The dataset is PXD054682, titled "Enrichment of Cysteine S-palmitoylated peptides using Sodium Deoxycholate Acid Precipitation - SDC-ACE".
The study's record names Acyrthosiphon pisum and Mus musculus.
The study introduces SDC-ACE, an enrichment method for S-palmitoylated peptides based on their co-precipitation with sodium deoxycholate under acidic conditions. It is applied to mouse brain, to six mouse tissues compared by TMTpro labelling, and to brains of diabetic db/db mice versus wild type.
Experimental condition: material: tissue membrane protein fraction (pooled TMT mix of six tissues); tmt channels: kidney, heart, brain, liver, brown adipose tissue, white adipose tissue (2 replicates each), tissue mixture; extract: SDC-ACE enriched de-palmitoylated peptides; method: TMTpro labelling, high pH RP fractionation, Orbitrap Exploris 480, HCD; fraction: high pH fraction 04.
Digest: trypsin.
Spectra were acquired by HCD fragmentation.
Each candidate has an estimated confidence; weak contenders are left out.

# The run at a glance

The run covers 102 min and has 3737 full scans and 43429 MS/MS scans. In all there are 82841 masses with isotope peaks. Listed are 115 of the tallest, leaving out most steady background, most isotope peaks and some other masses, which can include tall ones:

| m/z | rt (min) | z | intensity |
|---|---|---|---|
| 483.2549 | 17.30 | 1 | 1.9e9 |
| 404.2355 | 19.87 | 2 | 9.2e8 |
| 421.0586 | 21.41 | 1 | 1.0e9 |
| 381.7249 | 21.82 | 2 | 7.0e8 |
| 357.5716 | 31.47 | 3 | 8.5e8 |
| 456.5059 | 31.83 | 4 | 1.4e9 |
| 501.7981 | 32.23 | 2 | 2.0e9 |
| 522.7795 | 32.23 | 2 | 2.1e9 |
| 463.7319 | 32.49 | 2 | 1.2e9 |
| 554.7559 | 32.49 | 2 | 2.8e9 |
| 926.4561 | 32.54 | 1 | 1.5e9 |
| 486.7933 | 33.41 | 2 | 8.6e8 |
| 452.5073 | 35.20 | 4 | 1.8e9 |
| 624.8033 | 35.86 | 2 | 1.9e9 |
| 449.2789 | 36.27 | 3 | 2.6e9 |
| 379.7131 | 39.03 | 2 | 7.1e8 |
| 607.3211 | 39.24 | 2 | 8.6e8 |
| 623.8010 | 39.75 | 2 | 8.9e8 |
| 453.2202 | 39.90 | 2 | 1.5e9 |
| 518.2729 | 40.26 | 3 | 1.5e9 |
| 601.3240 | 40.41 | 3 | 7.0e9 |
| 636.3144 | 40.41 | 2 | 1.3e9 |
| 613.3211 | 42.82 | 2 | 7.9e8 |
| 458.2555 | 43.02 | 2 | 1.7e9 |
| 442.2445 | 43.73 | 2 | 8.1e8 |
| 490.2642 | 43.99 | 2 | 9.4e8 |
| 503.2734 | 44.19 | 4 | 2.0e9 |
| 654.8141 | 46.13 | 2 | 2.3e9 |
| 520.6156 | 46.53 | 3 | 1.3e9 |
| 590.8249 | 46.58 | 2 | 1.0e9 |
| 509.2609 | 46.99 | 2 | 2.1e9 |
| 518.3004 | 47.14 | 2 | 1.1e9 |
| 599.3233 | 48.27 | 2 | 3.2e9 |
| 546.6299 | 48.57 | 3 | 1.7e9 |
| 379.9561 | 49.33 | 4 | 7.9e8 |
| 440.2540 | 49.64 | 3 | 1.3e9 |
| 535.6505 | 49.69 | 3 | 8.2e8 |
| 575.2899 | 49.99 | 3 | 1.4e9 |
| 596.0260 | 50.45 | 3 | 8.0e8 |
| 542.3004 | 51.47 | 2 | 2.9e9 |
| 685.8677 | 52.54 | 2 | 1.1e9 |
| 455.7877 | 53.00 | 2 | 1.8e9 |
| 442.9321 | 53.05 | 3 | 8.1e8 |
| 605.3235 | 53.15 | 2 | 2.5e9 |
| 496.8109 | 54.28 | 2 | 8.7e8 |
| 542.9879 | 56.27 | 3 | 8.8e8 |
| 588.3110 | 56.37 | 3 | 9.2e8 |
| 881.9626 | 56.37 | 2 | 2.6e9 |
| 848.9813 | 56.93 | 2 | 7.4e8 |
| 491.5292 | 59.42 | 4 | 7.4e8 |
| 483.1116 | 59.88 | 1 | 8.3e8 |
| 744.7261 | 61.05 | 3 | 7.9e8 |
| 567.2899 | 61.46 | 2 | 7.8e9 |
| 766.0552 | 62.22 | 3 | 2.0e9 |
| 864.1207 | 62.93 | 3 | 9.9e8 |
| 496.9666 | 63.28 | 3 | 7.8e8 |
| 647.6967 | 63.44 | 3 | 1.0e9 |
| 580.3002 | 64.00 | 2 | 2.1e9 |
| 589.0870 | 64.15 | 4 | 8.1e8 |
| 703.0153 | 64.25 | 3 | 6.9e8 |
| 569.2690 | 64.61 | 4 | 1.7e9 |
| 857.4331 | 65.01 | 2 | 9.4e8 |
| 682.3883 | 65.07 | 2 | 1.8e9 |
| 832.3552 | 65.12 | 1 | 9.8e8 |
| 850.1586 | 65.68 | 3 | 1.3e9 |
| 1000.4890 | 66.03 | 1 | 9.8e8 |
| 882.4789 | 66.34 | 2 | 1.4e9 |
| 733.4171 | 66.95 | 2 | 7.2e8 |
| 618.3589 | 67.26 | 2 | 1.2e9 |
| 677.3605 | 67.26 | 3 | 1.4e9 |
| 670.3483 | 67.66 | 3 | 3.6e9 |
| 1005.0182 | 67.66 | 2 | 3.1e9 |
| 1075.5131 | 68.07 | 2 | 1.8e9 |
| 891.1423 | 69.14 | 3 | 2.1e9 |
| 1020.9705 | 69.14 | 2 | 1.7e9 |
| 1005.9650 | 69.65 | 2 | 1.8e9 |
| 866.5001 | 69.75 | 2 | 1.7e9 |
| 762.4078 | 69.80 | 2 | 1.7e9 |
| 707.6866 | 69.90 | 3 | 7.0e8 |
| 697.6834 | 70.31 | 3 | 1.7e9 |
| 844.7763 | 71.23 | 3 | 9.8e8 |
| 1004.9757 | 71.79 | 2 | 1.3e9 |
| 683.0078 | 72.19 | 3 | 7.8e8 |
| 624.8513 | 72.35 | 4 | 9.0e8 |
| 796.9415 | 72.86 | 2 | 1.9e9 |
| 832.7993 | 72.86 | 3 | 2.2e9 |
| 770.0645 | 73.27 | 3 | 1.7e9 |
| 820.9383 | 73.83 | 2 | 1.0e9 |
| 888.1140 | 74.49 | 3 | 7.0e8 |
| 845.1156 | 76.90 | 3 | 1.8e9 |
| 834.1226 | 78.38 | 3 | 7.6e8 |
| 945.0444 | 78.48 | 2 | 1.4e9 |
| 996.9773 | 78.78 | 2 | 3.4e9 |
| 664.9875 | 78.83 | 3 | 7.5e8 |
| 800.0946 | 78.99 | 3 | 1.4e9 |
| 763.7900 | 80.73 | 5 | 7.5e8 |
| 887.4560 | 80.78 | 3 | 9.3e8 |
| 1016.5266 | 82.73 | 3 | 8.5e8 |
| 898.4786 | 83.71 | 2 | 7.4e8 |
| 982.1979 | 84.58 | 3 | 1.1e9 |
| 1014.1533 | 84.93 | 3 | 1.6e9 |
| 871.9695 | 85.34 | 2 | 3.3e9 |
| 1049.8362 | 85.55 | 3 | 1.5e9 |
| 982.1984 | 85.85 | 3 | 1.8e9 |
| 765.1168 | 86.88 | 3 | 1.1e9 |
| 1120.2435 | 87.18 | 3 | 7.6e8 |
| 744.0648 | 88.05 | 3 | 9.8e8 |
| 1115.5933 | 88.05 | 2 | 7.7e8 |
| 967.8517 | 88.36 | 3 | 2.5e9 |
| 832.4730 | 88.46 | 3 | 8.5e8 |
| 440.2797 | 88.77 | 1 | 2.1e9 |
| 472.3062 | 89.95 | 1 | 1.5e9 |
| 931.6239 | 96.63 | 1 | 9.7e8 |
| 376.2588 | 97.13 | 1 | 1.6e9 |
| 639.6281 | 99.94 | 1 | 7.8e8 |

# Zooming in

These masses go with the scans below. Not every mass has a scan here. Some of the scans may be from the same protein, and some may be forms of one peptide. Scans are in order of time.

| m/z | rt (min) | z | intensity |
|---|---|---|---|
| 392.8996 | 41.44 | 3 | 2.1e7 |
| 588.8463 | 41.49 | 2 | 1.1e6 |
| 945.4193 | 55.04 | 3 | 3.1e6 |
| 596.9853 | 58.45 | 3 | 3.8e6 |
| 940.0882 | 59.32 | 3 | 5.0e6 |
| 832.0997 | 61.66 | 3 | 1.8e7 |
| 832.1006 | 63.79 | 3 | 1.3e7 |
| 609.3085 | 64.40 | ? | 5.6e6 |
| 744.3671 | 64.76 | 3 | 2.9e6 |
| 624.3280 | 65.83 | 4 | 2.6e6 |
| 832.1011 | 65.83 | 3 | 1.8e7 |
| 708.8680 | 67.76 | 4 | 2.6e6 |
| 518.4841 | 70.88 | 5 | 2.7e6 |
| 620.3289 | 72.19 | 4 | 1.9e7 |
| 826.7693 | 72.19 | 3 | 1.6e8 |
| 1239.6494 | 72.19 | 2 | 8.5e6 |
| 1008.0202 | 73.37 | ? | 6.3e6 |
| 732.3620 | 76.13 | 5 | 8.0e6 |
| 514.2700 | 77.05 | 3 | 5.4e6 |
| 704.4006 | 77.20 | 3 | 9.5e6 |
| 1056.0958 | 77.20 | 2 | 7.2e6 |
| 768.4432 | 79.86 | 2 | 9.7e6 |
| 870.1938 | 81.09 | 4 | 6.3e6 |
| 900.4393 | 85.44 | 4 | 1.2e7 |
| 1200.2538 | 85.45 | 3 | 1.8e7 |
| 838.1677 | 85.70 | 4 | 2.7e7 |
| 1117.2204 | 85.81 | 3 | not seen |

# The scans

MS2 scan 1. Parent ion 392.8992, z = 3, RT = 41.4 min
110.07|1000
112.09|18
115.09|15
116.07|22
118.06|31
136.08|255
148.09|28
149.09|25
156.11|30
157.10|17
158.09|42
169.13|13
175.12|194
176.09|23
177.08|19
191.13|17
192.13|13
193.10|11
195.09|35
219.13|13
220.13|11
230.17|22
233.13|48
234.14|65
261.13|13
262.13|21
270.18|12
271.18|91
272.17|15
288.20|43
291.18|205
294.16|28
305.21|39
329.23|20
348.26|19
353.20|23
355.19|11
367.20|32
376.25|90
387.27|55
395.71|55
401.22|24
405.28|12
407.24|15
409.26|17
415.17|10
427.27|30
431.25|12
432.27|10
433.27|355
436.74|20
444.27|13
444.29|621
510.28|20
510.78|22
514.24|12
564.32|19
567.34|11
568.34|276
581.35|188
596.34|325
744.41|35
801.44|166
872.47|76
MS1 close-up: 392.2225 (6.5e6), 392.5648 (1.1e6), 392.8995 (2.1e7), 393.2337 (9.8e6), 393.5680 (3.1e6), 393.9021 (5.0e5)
Proposed sequence: [TMTpro]-AGYHGVLR [99%]
Protein: Alpha-tocopherol transfer protein (Ttpa, Q8BWP5)
Fragment assignments: immonium H = 110.07; y4 = 444.29; b2 = 433.27; b3 = 596.34; a3 = 568.34; immonium Y = 136.08; y5++ = 291.18; y1 = 175.12; y5 = 581.35; y7 = 801.44; y2-NH3 = 271.18; b1 = 376.25; y3 = 387.27; b5++ = 395.71; y2 = 288.20; y1-NH3 = 158.09; intact tag = 305.21; y6 = 744.41; int(HG) = 195.09; b4++ = 367.20; y4-NH3 = 427.27; int(HGV) = 294.16; y7++ = 401.22; a1 = 348.26; y5-NH3 = 564.32; immonium R-NH3 = 112.09; int(GV) = 157.10; int(HGVL) = 407.24; a2 = 405.28; int(GVL) = 270.18; int(GYHG) = 415.17

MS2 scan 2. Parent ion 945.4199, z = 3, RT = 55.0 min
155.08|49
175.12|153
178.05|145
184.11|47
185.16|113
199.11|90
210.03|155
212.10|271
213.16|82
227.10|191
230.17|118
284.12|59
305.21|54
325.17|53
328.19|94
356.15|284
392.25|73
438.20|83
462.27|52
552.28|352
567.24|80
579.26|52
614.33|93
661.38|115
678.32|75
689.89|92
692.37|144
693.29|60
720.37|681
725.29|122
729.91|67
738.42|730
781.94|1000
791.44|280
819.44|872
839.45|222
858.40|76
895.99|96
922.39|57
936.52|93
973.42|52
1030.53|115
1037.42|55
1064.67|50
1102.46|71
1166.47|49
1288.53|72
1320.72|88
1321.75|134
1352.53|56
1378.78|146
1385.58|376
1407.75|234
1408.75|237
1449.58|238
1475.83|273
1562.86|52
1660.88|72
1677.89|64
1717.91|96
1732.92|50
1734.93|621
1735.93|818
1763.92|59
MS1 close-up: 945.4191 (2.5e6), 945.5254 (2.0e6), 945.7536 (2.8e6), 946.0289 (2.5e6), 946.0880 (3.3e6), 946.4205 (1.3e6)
Proposed sequence: [TMTpro]-SC[Carbamidomethyl]PAVPNPEEPGEEDEDVQM[Oxidation]ER [99%]
Protein: ATP-binding cassette sub-family A member 9 (Abca9, Q8K449)
Fragment assignments: b5 = 819.44; b4 = 720.37; y12-CH4SO = 1385.58; b2 = 552.28; int(PEE) = 356.15; a5 = 791.44; y12 = 1449.58; y1 = 175.12; a4 = 692.37; y12++ = 725.29; b7 = 1030.53; y5-CH4SO = 614.33; int(PNPE) = 438.20; int(PNPEE) = 567.24; y7-CH4SO = 858.40; y5 = 678.32; b1 = 392.25; y11-CH4SO = 1288.53; y9-CH4SO = 1102.46; y12-CH4SO++ = 693.29; int(EPG) = 284.12; y7 = 922.39; y11 = 1352.53; y8 = 1037.42; intact tag = 305.21; y8-CH4SO = 973.42; y4 = 579.26; y9 = 1166.47

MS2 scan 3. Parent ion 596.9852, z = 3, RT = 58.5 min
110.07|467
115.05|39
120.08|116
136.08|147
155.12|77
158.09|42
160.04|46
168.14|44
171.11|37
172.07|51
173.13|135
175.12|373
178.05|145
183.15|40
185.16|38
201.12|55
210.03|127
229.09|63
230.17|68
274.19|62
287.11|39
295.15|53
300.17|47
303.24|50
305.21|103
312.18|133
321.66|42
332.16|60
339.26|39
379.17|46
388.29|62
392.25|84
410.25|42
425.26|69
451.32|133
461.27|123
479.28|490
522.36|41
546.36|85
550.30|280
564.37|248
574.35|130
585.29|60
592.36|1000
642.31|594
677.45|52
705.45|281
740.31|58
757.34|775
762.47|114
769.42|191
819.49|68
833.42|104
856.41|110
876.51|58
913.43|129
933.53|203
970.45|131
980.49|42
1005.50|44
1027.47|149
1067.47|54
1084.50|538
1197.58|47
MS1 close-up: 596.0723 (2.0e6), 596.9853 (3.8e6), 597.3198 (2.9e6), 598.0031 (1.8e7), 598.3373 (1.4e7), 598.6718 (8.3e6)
Proposed sequence: [TMTpro]-SSLLGGGGVDGC[Carbamidomethyl]IHR [99%]
Protein: ADP-ribose glycohydrolase MACROD1 (Macrod1, Q922B1)
Fragment assignments: b3 = 592.36; y6 = 757.34; y5 = 642.31; y11 = 1084.50; b2 = 479.28; immonium H = 110.07; y1 = 175.12; b4 = 705.45; a3 = 564.37; b8 = 933.53; y10 = 1027.47; int(SL-CO) = 173.13; y2 = 312.18; y9 = 970.45; b3-H2O = 574.35; y8 = 913.43; b2-H2O = 461.27; b5 = 762.47; y7 = 856.41; intact tag = 305.21; b1 = 392.25; y3 = 425.26; b6 = 819.49; int(GGGG) = 229.09; y4 = 585.29; b7 = 876.51; y6-NH3 = 740.31; int(SL) = 201.12; y11-NH3 = 1067.47; y2-NH3 = 295.15; a4 = 677.45; int(GGG) = 172.07; y12 = 1197.58; y6++ = 379.17; y5++ = 321.66; y1-NH3 = 158.09; int(GG) = 115.05; int(LG) = 171.11

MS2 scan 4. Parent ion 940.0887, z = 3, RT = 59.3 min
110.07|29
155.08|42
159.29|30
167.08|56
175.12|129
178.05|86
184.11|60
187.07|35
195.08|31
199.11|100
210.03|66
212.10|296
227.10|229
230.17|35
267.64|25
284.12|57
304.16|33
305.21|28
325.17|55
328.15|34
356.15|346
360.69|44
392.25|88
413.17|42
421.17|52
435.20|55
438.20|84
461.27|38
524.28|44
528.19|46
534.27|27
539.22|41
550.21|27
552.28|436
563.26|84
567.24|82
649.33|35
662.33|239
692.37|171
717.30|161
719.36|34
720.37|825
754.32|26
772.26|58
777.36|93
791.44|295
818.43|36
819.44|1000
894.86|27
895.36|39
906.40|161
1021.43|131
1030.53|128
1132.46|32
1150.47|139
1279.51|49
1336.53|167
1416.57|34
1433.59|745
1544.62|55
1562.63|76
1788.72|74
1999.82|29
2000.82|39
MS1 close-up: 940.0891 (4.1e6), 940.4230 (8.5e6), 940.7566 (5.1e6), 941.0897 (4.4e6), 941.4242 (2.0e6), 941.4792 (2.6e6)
Compared with scan 2, the neutral mass is about 15.99 Da lighter. Shared peaks include that scan's b1, b2, b4, b5, b7 and y1. Shifted by that mass: that scan's y4 to 563.26, y5 to 662.33, y7 to 906.40, y8 to 1021.43, y9 to 1150.47.
Proposed sequence: [TMTpro]-SC[Carbamidomethyl]PAVPNPEEPGEEDEDVQMER [99%]
Protein: ATP-binding cassette sub-family A member 9 (Abca9, Q8K449)
Fragment assignments: b5 = 819.44; b4 = 720.37; y12 = 1433.59; b2 = 552.28; int(PEE) = 356.15; int(PN) = 212.10; a5 = 791.44; y5 = 662.33; int(PE) = 227.10; a4 = 692.37; y11 = 1336.53; y12++ = 717.30; y7 = 906.40; y9 = 1150.47; y8 = 1021.43; y1 = 175.12; b7 = 1030.53; int(PE-CO) = 199.11; y6 = 777.36; b1 = 392.25; int(PNPE) = 438.20; y4 = 563.26; int(PNPEE) = 567.24; y13 = 1562.63; y15 = 1788.72; int(PN-CO) = 184.11; int(EPG) = 284.12; y13-H2O = 1544.62; y3 = 435.20; y10 = 1279.51; int(PGEED) = 528.19; a2 = 524.28; int(PG) = 155.08; int(EEPG) = 413.17; y17 M+1 = 2000.82; y15++ M+1 = 895.36; b3 = 649.33; int(GE) = 187.07; y12-NH3 = 1416.57; y2 = 304.16; y9-H2O = 1132.46; y17 = 1999.82; intact tag = 305.21; b2-H2O = 534.27; y15++ = 894.86

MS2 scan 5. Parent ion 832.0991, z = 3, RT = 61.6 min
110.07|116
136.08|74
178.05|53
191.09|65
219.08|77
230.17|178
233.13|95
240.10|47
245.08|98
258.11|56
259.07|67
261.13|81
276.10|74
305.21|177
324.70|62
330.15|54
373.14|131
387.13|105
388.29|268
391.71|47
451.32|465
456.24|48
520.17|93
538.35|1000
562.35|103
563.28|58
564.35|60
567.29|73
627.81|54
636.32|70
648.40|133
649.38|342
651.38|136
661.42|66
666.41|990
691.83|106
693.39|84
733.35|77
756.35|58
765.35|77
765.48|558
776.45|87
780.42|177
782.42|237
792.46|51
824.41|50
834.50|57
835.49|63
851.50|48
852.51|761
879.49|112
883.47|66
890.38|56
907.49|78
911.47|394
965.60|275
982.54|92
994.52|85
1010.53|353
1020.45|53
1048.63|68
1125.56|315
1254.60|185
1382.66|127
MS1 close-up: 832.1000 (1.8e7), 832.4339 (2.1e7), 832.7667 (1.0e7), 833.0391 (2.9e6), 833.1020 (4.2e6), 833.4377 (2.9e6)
Proposed sequence: MSMK[TMTpro]EVDEQM[Oxidation]LSVQSK[TMTpro] [99%]
Protein: Tubulin beta-4A chain (Tubb4a, Q9D6F9)
Fragment assignments: y2 = 538.35; y3 = 666.41; y5 = 852.51; y4 = 765.48; y1 = 451.32; b5 = 911.47; b6 = 1010.53; y3-NH3 = 649.38; b7 = 1125.56; y6 = 965.60; b4 = 782.42; b8 = 1254.60; intact tag = 305.21; int(SMK[TMTpro]E) = 780.42; int(SMK[TMTpro]) = 651.38; y3-H2O = 648.40; int(DEQ) = 373.14; b9 = 1382.66; b9++ = 691.83; int(K[TMTpro]E) = 562.35; int(DE) = 245.08; int(M[Oxidation]L-CO) = 233.13; int(DEQM[Oxidation]) = 520.17; a6 = 982.54; int(K[TMTpro]EVD) = 776.45; int(MK[TMTpro]E) = 693.39; int(M[Oxidation]L) = 261.13; b2 = 219.08; b10++ = 765.35; int(QM[Oxidation]) = 276.10; y7-CH4SO = 1048.63; int(K[TMTpro]EV) = 661.42; a5 = 883.47; a2 = 191.09; y5-NH3 = 835.49; y3-H2O++ = 324.70; int(MK[TMTpro]) = 564.35; b7++ = 563.28; b10-H2O++ = 756.35; y5-H2O = 834.50; int(EQ) = 258.11; b8++ = 627.81; int(MK[TMTpro]EV) = 792.46; b5++ = 456.24; b4++ = 391.71; int(EQ-H2O) = 240.10

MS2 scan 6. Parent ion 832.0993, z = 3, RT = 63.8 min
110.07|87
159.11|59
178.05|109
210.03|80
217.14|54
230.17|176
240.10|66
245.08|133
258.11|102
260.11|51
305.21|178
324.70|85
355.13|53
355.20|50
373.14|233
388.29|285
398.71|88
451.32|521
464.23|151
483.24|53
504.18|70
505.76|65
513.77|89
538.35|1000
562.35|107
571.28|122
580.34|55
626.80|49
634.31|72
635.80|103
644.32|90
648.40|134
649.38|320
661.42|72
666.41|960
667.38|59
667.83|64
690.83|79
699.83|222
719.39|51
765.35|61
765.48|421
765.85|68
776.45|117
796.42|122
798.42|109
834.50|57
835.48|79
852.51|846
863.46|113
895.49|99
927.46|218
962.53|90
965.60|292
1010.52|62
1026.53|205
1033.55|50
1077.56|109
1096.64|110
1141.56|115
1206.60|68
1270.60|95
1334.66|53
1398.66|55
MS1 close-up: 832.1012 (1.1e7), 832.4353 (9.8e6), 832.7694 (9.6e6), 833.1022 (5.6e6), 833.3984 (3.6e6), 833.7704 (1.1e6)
The same precursor as scan 5, but 2 min later. A modification may sit on another residue here, which would move the fragments between the two sites. Shared peaks include scan 5's b10++, y1, y2, y3, y4, y5 and y6.
Proposed sequence: M[Oxidation]SMK[TMTpro]EVDEQMLSVQSK[TMTpro] [70%]; MSM[Oxidation]K[TMTpro]EVDEQMLSVQSK[TMTpro] [25%]
Same sequence; the site is what is uncertain.
Protein: Tubulin beta-4A chain (Tubb4a, Q9D6F9)
Fragment assignments for the leading candidate: y2 = 538.35; y3 = 666.41; y5 = 852.51; y1 = 451.32; y4 = 765.48; y3-NH3 = 649.38; y6 = 965.60; int(DEQ) = 373.14; b9++ = 699.83; b5 = 927.46; b6 = 1026.53; intact tag = 305.21; b5++ = 464.23; y3-H2O = 648.40; int(DE) = 245.08; b7++ = 571.28; int(K[TMTpro]EVD) = 776.45; b7 = 1141.56; b5-CH4SO = 863.46; y7 = 1096.64; b7-CH4SO = 1077.56; b4 = 798.42; int(K[TMTpro]E) = 562.35; b8++ = 635.80; int(EQ) = 258.11; b8 = 1270.60; b6-CH4SO = 962.53; b6++ = 513.77; y3-H2O++ = 324.70; y5-NH3 = 835.48; b9-H2O++ = 690.83; int(K[TMTpro]EV) = 661.42; int(DEQM) = 504.18; b10++ M+1 = 765.85; b8-CH4SO = 1206.60; int(EQ-H2O) = 240.10; b10++ = 765.35; y5-H2O = 834.50; b9 = 1398.66; int(DEQ-H2O) = 355.13; b9-CH4SO = 1334.66; int(QM) = 260.11; b8-H2O++ = 626.80

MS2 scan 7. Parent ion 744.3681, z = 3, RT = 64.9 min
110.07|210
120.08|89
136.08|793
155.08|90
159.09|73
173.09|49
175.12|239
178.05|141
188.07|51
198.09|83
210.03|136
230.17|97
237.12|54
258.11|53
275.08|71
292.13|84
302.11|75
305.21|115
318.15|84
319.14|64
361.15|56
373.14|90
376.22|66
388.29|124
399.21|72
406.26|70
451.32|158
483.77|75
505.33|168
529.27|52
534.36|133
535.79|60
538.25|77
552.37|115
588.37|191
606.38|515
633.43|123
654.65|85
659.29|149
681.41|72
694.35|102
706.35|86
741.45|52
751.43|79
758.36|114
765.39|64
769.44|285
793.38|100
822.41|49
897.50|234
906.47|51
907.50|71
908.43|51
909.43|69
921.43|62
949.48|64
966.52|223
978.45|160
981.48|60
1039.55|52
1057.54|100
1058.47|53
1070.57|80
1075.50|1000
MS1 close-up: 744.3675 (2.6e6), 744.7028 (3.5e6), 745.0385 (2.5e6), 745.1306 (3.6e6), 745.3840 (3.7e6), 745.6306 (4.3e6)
Proposed sequence: [TMTpro]-TVTYQC[Carbamidomethyl]VPGYVMESHR [99%]
Protein: CUB and Sushi multiple domains 2 (Csmd2, V9GX34)
Fragment assignments: y9 = 1075.50; immonium Y = 136.08; b3 = 606.38; b4 = 769.44; y1 = 175.12; b5 = 897.50; immonium H = 110.07; b3-H2O = 588.37; b2 = 505.33; y8 = 978.45; y5 = 659.29; intact tag = 305.21; y6 = 758.36; b6 = 1057.54; int(PG) = 155.08; int(PGY) = 318.15; int(YQ) = 292.13; b4-H2O = 751.43; y9++ = 538.25; y3 = 399.21; b1 = 406.26; y7 = 921.43; y9-NH3 = 1058.47; a4 = 741.45

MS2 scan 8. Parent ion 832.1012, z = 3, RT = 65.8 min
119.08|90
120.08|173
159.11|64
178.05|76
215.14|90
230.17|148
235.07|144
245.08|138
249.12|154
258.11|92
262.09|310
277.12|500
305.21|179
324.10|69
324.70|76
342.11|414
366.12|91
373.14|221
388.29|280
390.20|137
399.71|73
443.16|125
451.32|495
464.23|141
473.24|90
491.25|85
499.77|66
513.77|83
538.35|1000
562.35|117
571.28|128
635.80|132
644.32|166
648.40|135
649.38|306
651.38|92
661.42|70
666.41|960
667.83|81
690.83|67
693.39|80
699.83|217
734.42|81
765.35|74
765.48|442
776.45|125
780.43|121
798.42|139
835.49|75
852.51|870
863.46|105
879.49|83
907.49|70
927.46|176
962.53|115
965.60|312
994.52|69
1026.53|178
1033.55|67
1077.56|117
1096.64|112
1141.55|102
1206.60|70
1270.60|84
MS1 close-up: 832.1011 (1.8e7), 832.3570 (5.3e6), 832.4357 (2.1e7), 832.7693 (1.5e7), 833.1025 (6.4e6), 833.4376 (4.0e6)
The same precursor as scan 5, but 4 min later. A modification may sit on another residue here, which would move the fragments between the two sites. Recurring here: scan 5's b10++, y1, y2, y3, y4, y5 and y6.
Proposed sequence: M[Oxidation]SMK[TMTpro]EVDEQMLSVQSK[TMTpro] [95%]
Protein: Tubulin beta-4A chain (Tubb4a, Q9D6F9)
Fragment assignments: y2 = 538.35; y3 = 666.41; y5 = 852.51; y1 = 451.32; y4 = 765.48; y6 = 965.60; y3-NH3 = 649.38; int(DEQ) = 373.14; b9++ = 699.83; intact tag = 305.21; b6 = 1026.53; b5 = 927.46; b2 = 235.07; b5++ = 464.23; b4 = 798.42; int(DE) = 245.08; y3-H2O = 648.40; b8++ = 635.80; b7++ = 571.28; int(K[TMTpro]EVD) = 776.45; int(SMK[TMTpro]E) = 780.43; b7-CH4SO = 1077.56; int(K[TMTpro]E) = 562.35; b6-CH4SO = 962.53; y7 = 1096.64; b5-CH4SO = 863.46; b7 = 1141.55; int(SMK[TMTpro]) = 651.38; int(EQ) = 258.11; b3 = 366.12; b8 = 1270.60; b6++ = 513.77; b4-CH4SO = 734.42; int(MK[TMTpro]E) = 693.39; y3-H2O++ = 324.70; y5-NH3 = 835.49; b10++ = 765.35; b4++ = 399.71; int(K[TMTpro]EV) = 661.42; b8-CH4SO = 1206.60; b9-H2O++ = 690.83

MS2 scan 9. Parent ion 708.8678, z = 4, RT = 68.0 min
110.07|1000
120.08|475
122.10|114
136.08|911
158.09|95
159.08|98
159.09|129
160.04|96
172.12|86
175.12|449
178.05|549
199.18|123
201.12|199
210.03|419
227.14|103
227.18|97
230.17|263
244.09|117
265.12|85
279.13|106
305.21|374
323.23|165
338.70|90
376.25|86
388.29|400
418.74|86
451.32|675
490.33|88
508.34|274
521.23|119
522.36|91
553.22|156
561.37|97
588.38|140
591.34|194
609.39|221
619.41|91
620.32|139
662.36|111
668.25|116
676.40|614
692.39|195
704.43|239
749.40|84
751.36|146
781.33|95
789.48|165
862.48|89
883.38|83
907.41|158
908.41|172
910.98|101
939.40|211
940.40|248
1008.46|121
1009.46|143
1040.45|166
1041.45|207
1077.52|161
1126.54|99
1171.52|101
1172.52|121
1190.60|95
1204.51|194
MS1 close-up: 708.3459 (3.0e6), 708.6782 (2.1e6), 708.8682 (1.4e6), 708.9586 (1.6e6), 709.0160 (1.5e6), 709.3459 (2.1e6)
Proposed sequence: [TMTpro]-AAGSLLTDEC[Carbamidomethyl]RTLQNC[Carbamidomethyl]ETGK[TMTpro] [90%]
Protein: ADP-ribose glycohydrolase MACROD1 (Macrod1, Q922B1)
Fragment assignments: y1 = 451.32; intact tag = 305.21; y2 = 508.34; b5 = 704.43; y3 = 609.39; b4 = 591.34; b14++ = 910.98; y2-H2O = 490.33; b1 = 376.25

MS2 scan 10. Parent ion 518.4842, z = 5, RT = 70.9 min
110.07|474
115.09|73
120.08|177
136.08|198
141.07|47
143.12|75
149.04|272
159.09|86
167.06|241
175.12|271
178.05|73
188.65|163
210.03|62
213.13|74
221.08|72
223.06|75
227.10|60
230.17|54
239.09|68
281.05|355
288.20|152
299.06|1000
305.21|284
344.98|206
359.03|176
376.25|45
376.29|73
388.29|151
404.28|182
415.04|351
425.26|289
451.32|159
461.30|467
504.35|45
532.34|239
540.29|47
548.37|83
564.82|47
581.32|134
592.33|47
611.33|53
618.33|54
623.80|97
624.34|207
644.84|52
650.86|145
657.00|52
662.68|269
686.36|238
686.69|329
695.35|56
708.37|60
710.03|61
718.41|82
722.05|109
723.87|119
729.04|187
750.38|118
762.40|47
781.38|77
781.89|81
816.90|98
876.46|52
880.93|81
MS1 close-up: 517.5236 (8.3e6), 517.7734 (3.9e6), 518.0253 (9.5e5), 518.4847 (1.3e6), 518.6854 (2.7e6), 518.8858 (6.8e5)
Proposed sequence: [TMTpro]-VGAADEGRIDTAYRVVADHIR [99%]
Protein: Alanine--tRNA ligase, mitochondrial (Aars2, Q14CH7)
Fragment assignments: immonium H = 110.07; b2 = 461.30; y18+++ M+1 = 686.69; y3 = 425.26; intact tag = 305.21; y1 = 175.12; y17+++ = 662.68; b3 = 532.34; y18+++ = 686.36; y16+++ = 624.34; immonium Y = 136.08; y20+++ = 729.04; b1 = 404.28; y2 = 288.20; y11++ = 650.86; y15+++ = 581.32; b18+++ = 722.05; b5 = 718.41; y3++ = 213.13; a1 = 376.29; y19+++ = 710.03; y12++ = 708.37; y5 = 611.33; b10++ = 644.84; y4 = 540.29; y9++ = 564.82; a3 = 504.35

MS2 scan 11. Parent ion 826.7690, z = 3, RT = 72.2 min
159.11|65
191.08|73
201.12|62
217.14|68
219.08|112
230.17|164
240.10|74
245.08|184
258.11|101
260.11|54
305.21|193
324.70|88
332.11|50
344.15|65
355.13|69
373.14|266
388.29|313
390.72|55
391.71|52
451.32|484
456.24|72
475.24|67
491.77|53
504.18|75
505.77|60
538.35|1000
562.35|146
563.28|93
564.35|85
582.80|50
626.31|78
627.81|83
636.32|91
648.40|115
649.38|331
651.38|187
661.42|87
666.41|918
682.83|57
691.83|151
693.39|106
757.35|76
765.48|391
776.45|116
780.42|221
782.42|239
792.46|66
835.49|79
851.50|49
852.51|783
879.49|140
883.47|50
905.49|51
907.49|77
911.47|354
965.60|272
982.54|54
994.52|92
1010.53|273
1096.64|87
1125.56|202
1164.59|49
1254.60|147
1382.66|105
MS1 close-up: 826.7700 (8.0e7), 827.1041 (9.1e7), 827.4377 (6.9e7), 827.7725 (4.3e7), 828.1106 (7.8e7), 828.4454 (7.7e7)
Relative to scan 5, this peptide measures about 15.99 Da lighter. Shared peaks include that scan's b9, b9++, y1, y2, y3, y4, y5 and y6. Shifted by that mass, divided by the ion's charge: that scan's b10++ to 757.35.
Proposed sequence: MSMK[TMTpro]EVDEQMLSVQSK[TMTpro] [99%]
Protein: Tubulin beta-4A chain (Tubb4a, Q9D6F9)
Fragment assignments: y2 = 538.35; y3 = 666.41; y5 = 852.51; y1 = 451.32; y4 = 765.48; b5 = 911.47; y3-NH3 = 649.38; b6 = 1010.53; y6 = 965.60; int(DEQ) = 373.14; b4 = 782.42; int(SMK[TMTpro]E) = 780.42; b7 = 1125.56; intact tag = 305.21; int(SMK[TMTpro]) = 651.38; int(DE) = 245.08; b9++ = 691.83; b8 = 1254.60; int(K[TMTpro]E) = 562.35; int(K[TMTpro]EVD) = 776.45; y3-H2O = 648.40; b2 = 219.08; int(MK[TMTpro]E) = 693.39; b9 = 1382.66; int(EQ) = 258.11; b7++ = 563.28; y3-H2O++ = 324.70; int(K[TMTpro]EV) = 661.42; y7 = 1096.64; int(MK[TMTpro]) = 564.35; b8++ = 627.81; y5-NH3 = 835.49; b10++ = 757.35; int(DEQM) = 504.18; int(EQ-H2O) = 240.10; a2 = 191.08; b5++ = 456.24; int(DEQ-H2O) = 355.13; int(MK[TMTpro]EV) = 792.46; int(EVD) = 344.15; int(LS) = 201.12; b6++ = 505.77; b9-H2O++ = 682.83; int(QM) = 260.11; a6 = 982.54; b4++ = 391.71; a5 = 883.47; b3-H2O = 332.11

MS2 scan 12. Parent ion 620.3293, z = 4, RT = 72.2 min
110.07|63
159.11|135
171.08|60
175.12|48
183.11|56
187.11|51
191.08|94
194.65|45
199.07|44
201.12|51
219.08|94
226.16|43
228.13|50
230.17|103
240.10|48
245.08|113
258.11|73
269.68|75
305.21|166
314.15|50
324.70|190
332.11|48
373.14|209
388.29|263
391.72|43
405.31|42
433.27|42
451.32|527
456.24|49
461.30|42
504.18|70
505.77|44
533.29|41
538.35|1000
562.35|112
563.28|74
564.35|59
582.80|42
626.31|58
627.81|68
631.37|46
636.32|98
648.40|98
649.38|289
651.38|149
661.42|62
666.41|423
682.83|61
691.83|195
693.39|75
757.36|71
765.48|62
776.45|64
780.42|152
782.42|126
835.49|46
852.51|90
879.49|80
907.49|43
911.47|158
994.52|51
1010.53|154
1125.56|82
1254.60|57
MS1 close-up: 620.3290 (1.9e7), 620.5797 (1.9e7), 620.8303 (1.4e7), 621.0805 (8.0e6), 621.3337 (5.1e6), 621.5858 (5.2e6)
Same neutral mass as scan 11, in a different charge state and at about the same time. Shared peaks include scan 11's b8++, b9++, b10++, y1, y2, y3, y4 and y5.
Proposed sequence: MSMK[TMTpro]EVDEQMLSVQSK[TMTpro] [99%]
Protein: Tubulin beta-4A chain (Tubb4a, Q9D6F9)
Fragment assignments: y2 = 538.35; y1 = 451.32; y3 = 666.41; y3-NH3 = 649.38; int(DEQ) = 373.14; b9++ = 691.83; y3-H2O++ = 324.70; intact tag = 305.21; b5 = 911.47; b6 = 1010.53; int(SMK[TMTpro]E) = 780.42; int(SMK[TMTpro]) = 651.38; int(SV-CO) = 159.11; b4 = 782.42; int(DE) = 245.08; int(K[TMTpro]E) = 562.35; y3-H2O = 648.40; b2 = 219.08; a2 = 191.08; y5 = 852.51; b7 = 1125.56; y2++ = 269.68; int(MK[TMTpro]E) = 693.39; b7++ = 563.28; int(EQ) = 258.11; b10++ = 757.36; int(DEQM) = 504.18; b8++ = 627.81; int(K[TMTpro]EVD) = 776.45; int(K[TMTpro]EV) = 661.42; y4 = 765.48; b9-H2O++ = 682.83; int(MK[TMTpro]) = 564.35; b8 = 1254.60; int(LS-H2O) = 183.11; int(SV) = 187.11; int(LS) = 201.12; int(VQ) = 228.13; b5++ = 456.24; b3-H2O = 332.11; int(EQ-H2O) = 240.10; y5-NH3 = 835.49; b6++ = 505.77; b4++ = 391.72; y1++ = 226.16

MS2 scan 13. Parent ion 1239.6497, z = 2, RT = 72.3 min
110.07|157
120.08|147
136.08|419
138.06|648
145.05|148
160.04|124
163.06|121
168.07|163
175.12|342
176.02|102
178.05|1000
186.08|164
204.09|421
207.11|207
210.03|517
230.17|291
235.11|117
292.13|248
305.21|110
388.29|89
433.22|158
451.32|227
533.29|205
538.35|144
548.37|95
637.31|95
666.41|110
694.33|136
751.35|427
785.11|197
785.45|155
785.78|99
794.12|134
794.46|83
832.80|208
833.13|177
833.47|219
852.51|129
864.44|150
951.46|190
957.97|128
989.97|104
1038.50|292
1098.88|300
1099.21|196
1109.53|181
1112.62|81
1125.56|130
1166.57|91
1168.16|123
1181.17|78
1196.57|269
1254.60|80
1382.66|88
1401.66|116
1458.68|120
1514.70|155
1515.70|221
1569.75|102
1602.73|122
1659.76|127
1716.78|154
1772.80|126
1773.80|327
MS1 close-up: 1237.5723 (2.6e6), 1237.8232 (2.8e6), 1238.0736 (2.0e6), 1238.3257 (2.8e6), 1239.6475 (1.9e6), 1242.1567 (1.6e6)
The same neutral mass as scan 11, in a different charge state and at about the same time. Recurring here: that scan's b7, b8, b9, y1, y2, y3 and y5.
Proposed sequence: MSMK[TMTpro]EVDEQMLSVQSK[TMTpro] [90%]
Protein: Tubulin beta-4A chain (Tubb4a, Q9D6F9)
Fragment assignments: y1 = 451.32; y2 = 538.35; b7 = 1125.56; y5 = 852.51; intact tag = 305.21; y3 = 666.41; b9 = 1382.66; b8 = 1254.60

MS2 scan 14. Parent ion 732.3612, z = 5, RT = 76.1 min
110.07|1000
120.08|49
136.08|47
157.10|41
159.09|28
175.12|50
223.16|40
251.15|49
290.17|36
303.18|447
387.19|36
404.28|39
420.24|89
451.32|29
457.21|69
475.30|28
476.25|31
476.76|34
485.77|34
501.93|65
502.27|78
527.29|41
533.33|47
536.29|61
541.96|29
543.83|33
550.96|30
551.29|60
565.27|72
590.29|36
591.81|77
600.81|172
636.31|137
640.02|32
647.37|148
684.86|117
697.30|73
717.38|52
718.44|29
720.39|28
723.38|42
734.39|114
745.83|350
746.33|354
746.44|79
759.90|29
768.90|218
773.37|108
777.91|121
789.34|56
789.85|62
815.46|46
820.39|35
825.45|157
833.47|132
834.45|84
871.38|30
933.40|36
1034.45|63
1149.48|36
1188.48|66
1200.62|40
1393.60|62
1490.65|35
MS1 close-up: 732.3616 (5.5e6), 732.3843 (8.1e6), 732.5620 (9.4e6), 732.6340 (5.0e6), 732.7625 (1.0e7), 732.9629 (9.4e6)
Proposed sequence: [TMTpro]-VENVSHTEPAVSLHLYSPPFDTC[Carbamidomethyl]HAFDQR [99%]
Protein: Cysteine dioxygenase type 1 (Cdo1, P60334)
Fragment assignments: immonium H = 110.07; y2 = 303.18; y12++ M+1 = 746.33; y12++ = 745.83; b12-H2O++ = 768.90; b8++ = 600.81; b13-H2O++ = 825.45; b3 = 647.37; y5 = 636.31; b5 = 833.47; b12++ = 777.91; b10++ = 684.86; b11++ = 734.39; y6 = 773.37; b13++ = 834.45; b4 = 746.44; b8-H2O++ = 591.81; y11++ = 697.30; y4 = 565.27; int(PPFD) = 457.21; y8 = 1034.45; y11 = 1393.60; y13++ M+1 = 789.85; b7++ = 536.29; y13++ = 789.34; y1 = 175.12; int(LH) = 251.15; immonium F = 120.08; immonium Y = 136.08; b2 = 533.33; b5-H2O = 815.46; b17+++ = 723.38; b7-H2O++ = 527.29; int(LH-CO) = 223.16; b8 = 1200.62; b1 = 404.28; y6++ = 387.19; y7 = 933.40; y9 = 1149.48; y12 = 1490.65; b6++ = 485.77; b6-H2O++ = 476.76; b15+++ = 640.02

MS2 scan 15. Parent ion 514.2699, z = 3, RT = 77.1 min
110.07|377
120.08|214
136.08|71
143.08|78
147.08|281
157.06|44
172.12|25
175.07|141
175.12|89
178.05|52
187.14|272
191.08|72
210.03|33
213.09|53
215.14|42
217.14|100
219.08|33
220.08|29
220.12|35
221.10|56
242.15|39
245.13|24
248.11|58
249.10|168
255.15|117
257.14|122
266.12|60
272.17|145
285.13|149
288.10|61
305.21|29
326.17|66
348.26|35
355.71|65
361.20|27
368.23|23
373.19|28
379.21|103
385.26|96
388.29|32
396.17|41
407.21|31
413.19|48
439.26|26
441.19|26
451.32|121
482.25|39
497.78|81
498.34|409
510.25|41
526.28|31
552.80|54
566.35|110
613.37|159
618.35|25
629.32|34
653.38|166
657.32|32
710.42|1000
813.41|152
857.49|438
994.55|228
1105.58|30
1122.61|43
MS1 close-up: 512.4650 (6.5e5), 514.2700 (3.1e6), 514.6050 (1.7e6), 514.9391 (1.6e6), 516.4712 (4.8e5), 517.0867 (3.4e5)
Proposed sequence: SSMLQHFPDILPR [99%]
Protein: Alpha-tocopherol transfer protein (Ttpa, Q8BWP5)
Fragment assignments: y6 = 710.42; y7 = 857.49; y4 = 498.34; immonium H = 110.07; a2 = 147.08; y8 = 994.55; immonium F = 120.08; y5 = 613.37; int(HF) = 285.13; y2 = 272.17; b2 = 175.07; int(HF-CO) = 257.14; y2-NH3 = 255.15; int(LQH) = 379.21; int(ML-CO) = 217.14; y3 = 385.26; y1 = 175.12; y8++ = 497.78; int(SM-CO) = 191.08; int(PDI) = 326.17; y6++ = 355.71; b3-H2O = 288.10; int(QH) = 266.12; y9-H2O++ = 552.80; int(PD) = 213.09; int(QHF) = 413.19; b2-H2O = 157.06; y9 = 1122.61; int(MLQH) = 510.25; int(LQ) = 242.15; int(SM) = 219.08; int(LQHF) = 526.28; y9-NH3 = 1105.58; int(MLQ) = 373.19; int(PDIL) = 439.26; y10++ = 618.35; int(ML) = 245.13; y3-NH3 = 368.23

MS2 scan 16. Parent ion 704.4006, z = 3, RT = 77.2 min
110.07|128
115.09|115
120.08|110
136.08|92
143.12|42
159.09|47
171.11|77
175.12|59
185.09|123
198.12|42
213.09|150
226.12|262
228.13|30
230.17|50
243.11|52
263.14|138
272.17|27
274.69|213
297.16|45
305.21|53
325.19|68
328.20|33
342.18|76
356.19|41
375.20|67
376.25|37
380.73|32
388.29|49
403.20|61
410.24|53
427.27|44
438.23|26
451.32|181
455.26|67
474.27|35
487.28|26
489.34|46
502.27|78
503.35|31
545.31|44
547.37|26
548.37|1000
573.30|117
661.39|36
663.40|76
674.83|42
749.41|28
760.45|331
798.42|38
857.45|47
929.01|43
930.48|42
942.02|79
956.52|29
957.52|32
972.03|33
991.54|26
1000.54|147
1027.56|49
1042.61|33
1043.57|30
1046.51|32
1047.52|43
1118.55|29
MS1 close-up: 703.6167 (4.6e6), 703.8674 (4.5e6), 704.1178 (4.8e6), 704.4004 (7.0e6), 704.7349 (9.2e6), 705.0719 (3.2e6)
Proposed sequence: VAGNIPTGFVAPQVPDPK[TMTpro] [99%]
Protein: Sulfate anion transporter 1 (Slc26a1, P58735)
Fragment assignments: y2 = 548.37; y4 = 760.45; int(PQ) = 226.12; y2++ = 274.69; y1 = 451.32; int(PD) = 213.09; int(PD-CO) = 185.09; int(PTGFVA) = 573.30; immonium F = 120.08; int(PTGFV) = 502.27; b2 = 171.11; y3 = 663.40; b4 = 342.18; int(NIP) = 325.19; int(GFVA) = 375.20; b5 = 455.26; int(PTGF) = 403.20; intact tag = 305.21; int(AGN) = 243.11; b11 = 1027.56; b9 = 857.45; int(APQ) = 297.16; a5 = 427.27; a2 = 143.12; int(PQ-CO) = 198.12; int(AGNI) = 356.19; b10 M+1 = 957.52; y4++ = 380.73; b3 = 228.13; b10 = 956.52; b5-NH3 = 438.23

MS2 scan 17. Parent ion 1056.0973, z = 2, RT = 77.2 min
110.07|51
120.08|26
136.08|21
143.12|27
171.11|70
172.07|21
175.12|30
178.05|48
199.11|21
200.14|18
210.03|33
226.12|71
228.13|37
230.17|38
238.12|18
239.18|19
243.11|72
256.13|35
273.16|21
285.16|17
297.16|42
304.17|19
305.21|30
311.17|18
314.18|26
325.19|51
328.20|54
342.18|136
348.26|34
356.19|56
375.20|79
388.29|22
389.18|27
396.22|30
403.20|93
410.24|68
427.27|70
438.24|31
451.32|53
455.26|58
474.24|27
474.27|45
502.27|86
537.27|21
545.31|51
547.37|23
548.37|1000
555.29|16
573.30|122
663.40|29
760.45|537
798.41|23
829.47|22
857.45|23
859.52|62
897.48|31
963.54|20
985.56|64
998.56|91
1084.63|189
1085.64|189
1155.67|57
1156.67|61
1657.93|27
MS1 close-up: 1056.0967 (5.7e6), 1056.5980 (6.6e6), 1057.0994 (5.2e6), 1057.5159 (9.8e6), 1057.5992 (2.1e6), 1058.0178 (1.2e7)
The same neutral mass as scan 16, in a different charge state and at about the same time. Shared peaks include scan 16's b3, b4, b5, b9, y1, y2, y3 and y4.
Proposed sequence: VAGNIPTGFVAPQVPDPK[TMTpro] [99%]
Protein: Sulfate anion transporter 1 (Slc26a1, P58735)
Fragment assignments: y2 = 548.37; y4 = 760.45; y7 M+1 = 1085.64; y7 = 1084.63; b4 = 342.18; int(PTGFVA) = 573.30; int(PTGF) = 403.20; int(PTGFV) = 502.27; int(GFVA) = 375.20; int(AGN) = 243.11; int(PQ) = 226.12; b2 = 171.11; a5 = 427.27; y5 = 859.52; y8 M+1 = 1156.67; b5 = 455.26; y8 = 1155.67; int(AGNI) = 356.19; y1 = 451.32; int(NIP) = 325.19; int(APQ) = 297.16; b3 = 228.13; int(PTG) = 256.13; b5-NH3 = 438.24; int(VAPQ) = 396.22; intact tag = 305.21; y3 = 663.40; a2 = 143.12; immonium F = 120.08; a4 = 314.18; b9 = 857.45; int(PQVPD) = 537.27; int(PT) = 199.11; int(GN) = 172.07; int(GFV) = 304.17; int(PTG-H2O) = 238.12; a3 = 200.14; int(GNI) = 285.16

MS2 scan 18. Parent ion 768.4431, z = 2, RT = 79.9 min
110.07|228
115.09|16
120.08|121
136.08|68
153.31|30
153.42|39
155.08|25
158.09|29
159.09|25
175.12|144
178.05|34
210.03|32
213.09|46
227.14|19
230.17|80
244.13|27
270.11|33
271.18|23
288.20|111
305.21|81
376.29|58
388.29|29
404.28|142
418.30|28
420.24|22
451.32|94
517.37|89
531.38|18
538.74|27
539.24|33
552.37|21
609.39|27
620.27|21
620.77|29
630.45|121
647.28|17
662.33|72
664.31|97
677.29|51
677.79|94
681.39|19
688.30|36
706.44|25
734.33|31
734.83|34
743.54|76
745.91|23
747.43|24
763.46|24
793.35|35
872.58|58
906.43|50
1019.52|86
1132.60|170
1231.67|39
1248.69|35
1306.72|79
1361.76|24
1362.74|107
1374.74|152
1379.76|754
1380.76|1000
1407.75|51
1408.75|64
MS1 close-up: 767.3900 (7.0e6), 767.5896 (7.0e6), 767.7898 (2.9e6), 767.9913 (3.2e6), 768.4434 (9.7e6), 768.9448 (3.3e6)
Proposed sequence: [TMTpro]-VILIEC[Carbamidomethyl]SELR [99%]
Protein: Interleukin-1 receptor accessory protein-like 1 (Il1rapl1, P59823)
Fragment assignments: y9 = 1132.60; y1 = 175.12; b1 = 404.28; b3 = 630.45; y2 = 288.20; y5 = 664.31; b2 = 517.37; y8 = 1019.52; intact tag = 305.21; b4 = 743.54; b5 = 872.58; a1 = 376.29; y7 = 906.43; y6 = 793.35; b8 = 1248.69; y1-NH3 = 158.09; b9 = 1361.76; y2-NH3 = 271.18; y5-NH3 = 647.28

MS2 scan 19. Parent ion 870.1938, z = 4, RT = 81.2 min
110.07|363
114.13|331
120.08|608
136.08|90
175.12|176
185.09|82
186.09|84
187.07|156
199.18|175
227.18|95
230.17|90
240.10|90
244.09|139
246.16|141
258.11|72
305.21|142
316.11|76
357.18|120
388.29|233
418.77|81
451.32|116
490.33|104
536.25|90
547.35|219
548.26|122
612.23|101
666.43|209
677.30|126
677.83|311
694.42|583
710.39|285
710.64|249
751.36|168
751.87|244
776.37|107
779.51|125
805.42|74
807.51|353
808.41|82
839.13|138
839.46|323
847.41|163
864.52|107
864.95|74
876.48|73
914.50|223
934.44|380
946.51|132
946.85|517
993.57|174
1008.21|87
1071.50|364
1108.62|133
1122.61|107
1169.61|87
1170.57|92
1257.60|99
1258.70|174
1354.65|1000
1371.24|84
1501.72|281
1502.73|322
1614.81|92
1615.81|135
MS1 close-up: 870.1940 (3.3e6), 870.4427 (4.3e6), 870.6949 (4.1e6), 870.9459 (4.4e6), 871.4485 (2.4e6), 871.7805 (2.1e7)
Proposed sequence: K[TMTpro]GGFLGEEQGAENELLFPSVHSAVEAAC[Carbamidomethyl]AR [95%]
Protein: Sulfate anion transporter 1 (Slc26a1, P58735)
Fragment assignments: y13 = 1354.65; immonium F = 120.08; b4 = 694.42; y9 = 934.44; y10 = 1071.50; immonium H = 110.07; b5 = 807.51; y14 M+1 = 1502.73; y13++ = 677.83; y14 = 1501.72; y14++ M+1 = 751.87; b3 = 547.35; a4 = 666.43; y1 = 175.12; int(LL-CO) = 199.18; b7 = 993.57; y14++ = 751.36; y8 = 847.41; int(GE) = 187.07; intact tag = 305.21; y2 = 246.16; int(EN) = 244.09; y15 M+1 = 1615.81; y6 = 677.30; a5 = 779.51; y5 = 548.26; int(NEL) = 357.18; b8 = 1122.61; y7 = 776.37; b6 = 864.52; b2 = 490.33; y12 = 1257.60; int(LL) = 227.18; y11 = 1170.57; y15 = 1614.81; int(EQ-H2O) = 240.10; y10++ = 536.25; int(QG) = 186.09; int(PS) = 185.09; int(GEE) = 316.11; int(EQ) = 258.11

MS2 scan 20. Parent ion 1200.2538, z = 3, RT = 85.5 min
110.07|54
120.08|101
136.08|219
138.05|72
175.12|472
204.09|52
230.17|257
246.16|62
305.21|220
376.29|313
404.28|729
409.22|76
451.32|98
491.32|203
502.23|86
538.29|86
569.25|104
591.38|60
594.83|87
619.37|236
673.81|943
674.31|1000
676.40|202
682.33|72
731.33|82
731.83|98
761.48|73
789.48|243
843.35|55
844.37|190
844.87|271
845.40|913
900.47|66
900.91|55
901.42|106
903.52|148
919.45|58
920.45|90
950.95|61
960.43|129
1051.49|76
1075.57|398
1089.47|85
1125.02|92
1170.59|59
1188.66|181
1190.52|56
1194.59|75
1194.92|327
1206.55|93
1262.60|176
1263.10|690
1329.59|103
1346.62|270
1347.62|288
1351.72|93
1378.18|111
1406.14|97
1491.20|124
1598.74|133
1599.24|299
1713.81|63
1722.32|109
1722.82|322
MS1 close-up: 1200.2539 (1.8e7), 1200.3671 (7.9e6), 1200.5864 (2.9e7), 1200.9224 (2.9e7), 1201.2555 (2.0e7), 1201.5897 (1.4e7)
Proposed sequence: [TMTpro]-VSQGLNGDLYFSNVLPEDTREDYIC[Carbamidomethyl]YAR [99%]
Protein: Neuronal cell adhesion molecule (Nrcam, Q810U4)
Fragment assignments: y10++ M+1 = 674.31; y10++ = 673.81; y6 = 845.40; b1 = 404.28; y1 = 175.12; b8 = 1075.57; a1 = 376.29; y10 M+1 = 1347.62; y13++ M+1 = 844.87; y10 = 1346.62; b5 = 789.48; b3 = 619.37; intact tag = 305.21; immonium Y = 136.08; b2 = 491.32; b4 = 676.40; y13++ = 844.37; b9 = 1188.66; y20++ = 1262.60; b6 = 903.52; y7 = 960.43; y14++ M+1 = 901.42; y4 = 569.25; y10-NH3 = 1329.59; immonium F = 120.08; y11++ M+1 = 731.83; b10 = 1351.72; int(EDTR) = 502.23; y8 = 1089.47; y11++ = 731.33; y3 = 409.22; precursor-NH3+++ = 1194.59; a5 = 761.48; y5 = 682.33; y2 = 246.16; a3 = 591.38; y14++ = 900.91

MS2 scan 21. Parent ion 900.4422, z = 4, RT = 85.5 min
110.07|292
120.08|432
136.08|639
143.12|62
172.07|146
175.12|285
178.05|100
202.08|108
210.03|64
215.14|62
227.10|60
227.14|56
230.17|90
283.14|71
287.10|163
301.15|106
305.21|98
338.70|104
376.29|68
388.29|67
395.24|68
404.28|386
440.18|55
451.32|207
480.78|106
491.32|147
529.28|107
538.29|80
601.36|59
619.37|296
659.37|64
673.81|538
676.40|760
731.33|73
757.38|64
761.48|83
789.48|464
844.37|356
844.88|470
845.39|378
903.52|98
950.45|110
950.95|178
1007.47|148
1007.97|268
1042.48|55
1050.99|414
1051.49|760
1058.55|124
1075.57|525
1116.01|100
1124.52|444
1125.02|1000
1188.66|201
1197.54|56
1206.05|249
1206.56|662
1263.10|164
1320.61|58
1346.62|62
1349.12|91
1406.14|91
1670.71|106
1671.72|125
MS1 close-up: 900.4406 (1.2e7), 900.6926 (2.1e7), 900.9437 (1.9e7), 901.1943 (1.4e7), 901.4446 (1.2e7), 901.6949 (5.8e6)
Same neutral mass as scan 20, at another charge and at about the same time. Shared peaks include scan 20's b8, b9, y1, y6, y10, y10++, y11++ and y13++.
Proposed sequence: [TMTpro]-VSQGLNGDLYFSNVLPEDTREDYIC[Carbamidomethyl]YAR [99%]
Protein: Neuronal cell adhesion molecule (Nrcam, Q810U4)
Fragment assignments: y18++ M+1 = 1125.02; b4 = 676.40; y17++ M+1 = 1051.49; y19++ M+1 = 1206.56; immonium Y = 136.08; y10++ = 673.81; b8 = 1075.57; y13++ M+1 = 844.88; b5 = 789.48; y18++ = 1124.52; immonium F = 120.08; y17++ = 1050.99; b1 = 404.28; y6 = 845.39; y13++ = 844.37; b3 = 619.37; y1 = 175.12; y16++ M+1 = 1007.97; y19++ = 1206.05; b9 = 1188.66; y15++ M+1 = 950.95; int(NGD) = 287.10; y16++ = 1007.47; b2 = 491.32; int(NG) = 172.07; y13-NH3 M+1 = 1671.72; b8-NH3 = 1058.55; y15++ = 950.45; int(SN) = 202.08; int(SNV) = 301.15; y13-NH3 = 1670.71; y18-NH3++ = 1116.01; intact tag = 305.21; b6 = 903.52; a5 = 761.48; y11++ = 731.33; a1 = 376.29; b4-NH3 = 659.37; y10 = 1346.62; int(PE) = 227.10; b3-H2O = 601.36; y19-NH3++ = 1197.54; y17-NH3++ = 1042.48

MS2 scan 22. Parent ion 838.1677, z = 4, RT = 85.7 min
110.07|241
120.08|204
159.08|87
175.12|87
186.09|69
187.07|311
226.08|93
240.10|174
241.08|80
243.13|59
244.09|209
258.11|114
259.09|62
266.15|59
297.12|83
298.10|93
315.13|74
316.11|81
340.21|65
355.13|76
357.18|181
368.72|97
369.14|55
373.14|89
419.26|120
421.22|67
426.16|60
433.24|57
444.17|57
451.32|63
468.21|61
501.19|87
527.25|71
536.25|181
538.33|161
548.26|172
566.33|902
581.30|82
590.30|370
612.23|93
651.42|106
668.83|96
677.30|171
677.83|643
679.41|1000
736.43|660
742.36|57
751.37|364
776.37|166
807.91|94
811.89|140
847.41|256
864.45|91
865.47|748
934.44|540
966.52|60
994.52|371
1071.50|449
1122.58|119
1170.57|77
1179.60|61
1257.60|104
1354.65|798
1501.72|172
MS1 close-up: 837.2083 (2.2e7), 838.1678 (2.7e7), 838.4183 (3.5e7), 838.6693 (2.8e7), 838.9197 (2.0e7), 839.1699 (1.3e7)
Relative to scan 19, the neutral mass is about 128.10 Da lighter. Recurring here: scan 19's y10, y10++, y11, y12, y13, y13++, y14 and y14++. Moved by the same mass: that scan's b3 to 419.26 (b2 here), b4 to 566.33 (b3 here), b5 to 679.41 (b4 here), b6 to 736.43 (b5 here), b7 to 865.47 (b6 here).
Proposed sequence: [TMTpro]-GGFLGEEQGAENELLFPSVHSAVEAAC[Carbamidomethyl]AR [99%]
Protein: Sulfate anion transporter 1 (Slc26a1, P58735)
Fragment assignments: b4 = 679.41; b3 = 566.33; y13 = 1354.65; b6 = 865.47; b5 = 736.43; y13++ = 677.83; y9 = 934.44; y10 = 1071.50; b7 = 994.52; y14++ = 751.37; int(GE) = 187.07; y8 = 847.41; immonium H = 110.07; int(EN) = 244.09; immonium F = 120.08; y10++ = 536.25; int(NEL) = 357.18; int(EQ-H2O) = 240.10; y14 = 1501.72; y5 = 548.26; y6 = 677.30; y7 = 776.37; a3 = 538.33; b2 = 419.26; b8 = 1122.58; int(EQ) = 258.11; a4 = 651.42; y12 = 1257.60; y13-H2O++ = 668.83; y15++ = 807.91; int(GEE-H2O) = 298.10; int(EN-H2O) = 226.08; y16++ = 864.45; int(ENE) = 373.14; y1 = 175.12; int(SA) = 159.08; int(EQG-H2O) = 297.12; int(GEE) = 316.11; int(EE-H2O) = 241.08; y11 = 1170.57; int(ENE-H2O) = 355.13; int(EQG) = 315.13; y10-H2O++ = 527.25; int(QG) = 186.09; int(PSVH) = 421.22; int(EE) = 259.09; b9 = 1179.60; a7 = 966.52; int(EL) = 243.13; int(GEEQ) = 444.17; y14-H2O++ = 742.36

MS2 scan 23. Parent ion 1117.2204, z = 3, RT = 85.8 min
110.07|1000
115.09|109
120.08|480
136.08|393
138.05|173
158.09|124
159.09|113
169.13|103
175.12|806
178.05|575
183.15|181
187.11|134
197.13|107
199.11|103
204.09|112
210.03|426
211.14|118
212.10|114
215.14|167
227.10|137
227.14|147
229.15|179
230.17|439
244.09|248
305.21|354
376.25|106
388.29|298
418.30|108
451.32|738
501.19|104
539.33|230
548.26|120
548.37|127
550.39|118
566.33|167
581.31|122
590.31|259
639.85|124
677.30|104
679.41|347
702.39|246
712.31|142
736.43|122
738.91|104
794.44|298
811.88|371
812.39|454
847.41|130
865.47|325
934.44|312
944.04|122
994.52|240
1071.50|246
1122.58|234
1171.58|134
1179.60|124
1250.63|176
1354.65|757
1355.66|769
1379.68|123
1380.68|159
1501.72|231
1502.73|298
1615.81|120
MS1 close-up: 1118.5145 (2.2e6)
Same neutral mass as scan 22, in a different charge state and at about the same time. Shared peaks include that scan's y1, y5, y6, y8, y9, y10, y13 and y14.
Proposed sequence: [TMTpro]-GGFLGEEQGAENELLFPSVHSAVEAAC[Carbamidomethyl]AR [99%]
Protein: Sulfate anion transporter 1 (Slc26a1, P58735)
Fragment assignments: immonium H = 110.07; y1 = 175.12; y13 M+1 = 1355.66; y13 = 1354.65; immonium F = 120.08; intact tag = 305.21; b4 = 679.41; b6 = 865.47; y9 = 934.44; y14 M+1 = 1502.73; y10 = 1071.50; b7 = 994.52; b8 = 1122.58; y14 = 1501.72; b10 = 1250.63; b3 = 566.33; b11 M+1 = 1380.68; y8 = 847.41; y1-NH3 = 158.09; b9 = 1179.60; b11 = 1379.68; b5 = 736.43; y5 = 548.26; y6 = 677.30

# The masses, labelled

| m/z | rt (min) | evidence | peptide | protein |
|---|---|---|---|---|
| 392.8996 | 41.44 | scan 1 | [TMTpro]-AGYHGVLR | Ttpa |
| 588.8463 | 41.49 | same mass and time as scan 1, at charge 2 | [TMTpro]-AGYHGVLR | Ttpa |
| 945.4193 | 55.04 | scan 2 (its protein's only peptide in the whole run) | [TMTpro]-SC[Carbamidomethyl]PAVPNPEEPGEEDEDVQM[Oxidation]ER | Abca9 (rests on one peptide) |
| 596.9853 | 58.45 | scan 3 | [TMTpro]-SSLLGGGGVDGC[Carbamidomethyl]IHR | Macrod1 |
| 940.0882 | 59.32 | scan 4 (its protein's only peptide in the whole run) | [TMTpro]-SC[Carbamidomethyl]PAVPNPEEPGEEDEDVQMER | Abca9 (rests on one peptide) |
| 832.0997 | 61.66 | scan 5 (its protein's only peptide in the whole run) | MSMK[TMTpro]EVDEQM[Oxidation]LSVQSK[TMTpro] | Tubb4a (rests on one peptide) |
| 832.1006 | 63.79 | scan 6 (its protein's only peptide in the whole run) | M[Oxidation]SMK[TMTpro]EVDEQMLSVQSK[TMTpro] (site uncertain) | Tubb4a (rests on one peptide) |
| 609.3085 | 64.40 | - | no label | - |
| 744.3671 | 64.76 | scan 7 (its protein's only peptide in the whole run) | [TMTpro]-TVTYQC[Carbamidomethyl]VPGYVMESHR | Csmd2 (rests on one peptide) |
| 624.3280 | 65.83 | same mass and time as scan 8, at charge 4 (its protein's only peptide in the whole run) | M[Oxidation]SMK[TMTpro]EVDEQMLSVQSK[TMTpro] | Tubb4a (rests on one peptide) |
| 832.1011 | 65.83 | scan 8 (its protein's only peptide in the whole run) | M[Oxidation]SMK[TMTpro]EVDEQMLSVQSK[TMTpro] | Tubb4a (rests on one peptide) |
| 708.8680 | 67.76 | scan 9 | [TMTpro]-AAGSLLTDEC[Carbamidomethyl]RTLQNC[Carbamidomethyl]ETGK[TMTpro] | Macrod1 |
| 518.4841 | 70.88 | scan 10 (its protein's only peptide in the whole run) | [TMTpro]-VGAADEGRIDTAYRVVADHIR | Aars2 (rests on one peptide) |
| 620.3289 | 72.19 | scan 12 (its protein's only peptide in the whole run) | MSMK[TMTpro]EVDEQMLSVQSK[TMTpro] | Tubb4a (rests on one peptide) |
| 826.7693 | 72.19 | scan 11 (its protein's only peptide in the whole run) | MSMK[TMTpro]EVDEQMLSVQSK[TMTpro] | Tubb4a (rests on one peptide) |
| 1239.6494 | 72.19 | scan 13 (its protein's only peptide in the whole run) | MSMK[TMTpro]EVDEQMLSVQSK[TMTpro] | Tubb4a (rests on one peptide) |
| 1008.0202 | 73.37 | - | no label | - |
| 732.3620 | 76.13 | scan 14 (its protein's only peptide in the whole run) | [TMTpro]-VENVSHTEPAVSLHLYSPPFDTC[Carbamidomethyl]HAFDQR | Cdo1 (rests on one peptide) |
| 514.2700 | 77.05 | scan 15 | SSMLQHFPDILPR | Ttpa |
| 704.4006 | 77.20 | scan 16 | VAGNIPTGFVAPQVPDPK[TMTpro] | Slc26a1 |
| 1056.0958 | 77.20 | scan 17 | VAGNIPTGFVAPQVPDPK[TMTpro] | Slc26a1 |
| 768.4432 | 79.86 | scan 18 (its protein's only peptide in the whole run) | [TMTpro]-VILIEC[Carbamidomethyl]SELR | Il1rapl1 (rests on one peptide) |
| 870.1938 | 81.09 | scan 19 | K[TMTpro]GGFLGEEQGAENELLFPSVHSAVEAAC[Carbamidomethyl]AR | Slc26a1 |
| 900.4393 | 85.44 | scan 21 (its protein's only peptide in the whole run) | [TMTpro]-VSQGLNGDLYFSNVLPEDTREDYIC[Carbamidomethyl]YAR | Nrcam (rests on one peptide) |
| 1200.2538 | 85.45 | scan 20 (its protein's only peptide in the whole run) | [TMTpro]-VSQGLNGDLYFSNVLPEDTREDYIC[Carbamidomethyl]YAR | Nrcam (rests on one peptide) |
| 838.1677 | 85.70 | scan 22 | [TMTpro]-GGFLGEEQGAENELLFPSVHSAVEAAC[Carbamidomethyl]AR | Slc26a1 |
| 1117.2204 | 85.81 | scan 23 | [TMTpro]-GGFLGEEQGAENELLFPSVHSAVEAAC[Carbamidomethyl]AR | Slc26a1 |

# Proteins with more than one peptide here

- Scans 1 and 15: 2 peptides of Alpha-tocopherol transfer protein (Ttpa, Q8BWP5). These scans cover residues 98-105 and 231-243 of its 278 residues.
- Scans 3 and 9: 2 peptides of ADP-ribose glycohydrolase MACROD1 (Macrod1, Q922B1). These scans cover residues 173-207 of its 323 residues.
- Scans 16, 17, 19, 22 and 23: 3 peptides of Sulfate anion transporter 1 (Slc26a1, P58735). These scans cover residues 324-341 and 664-693 of its 704 residues.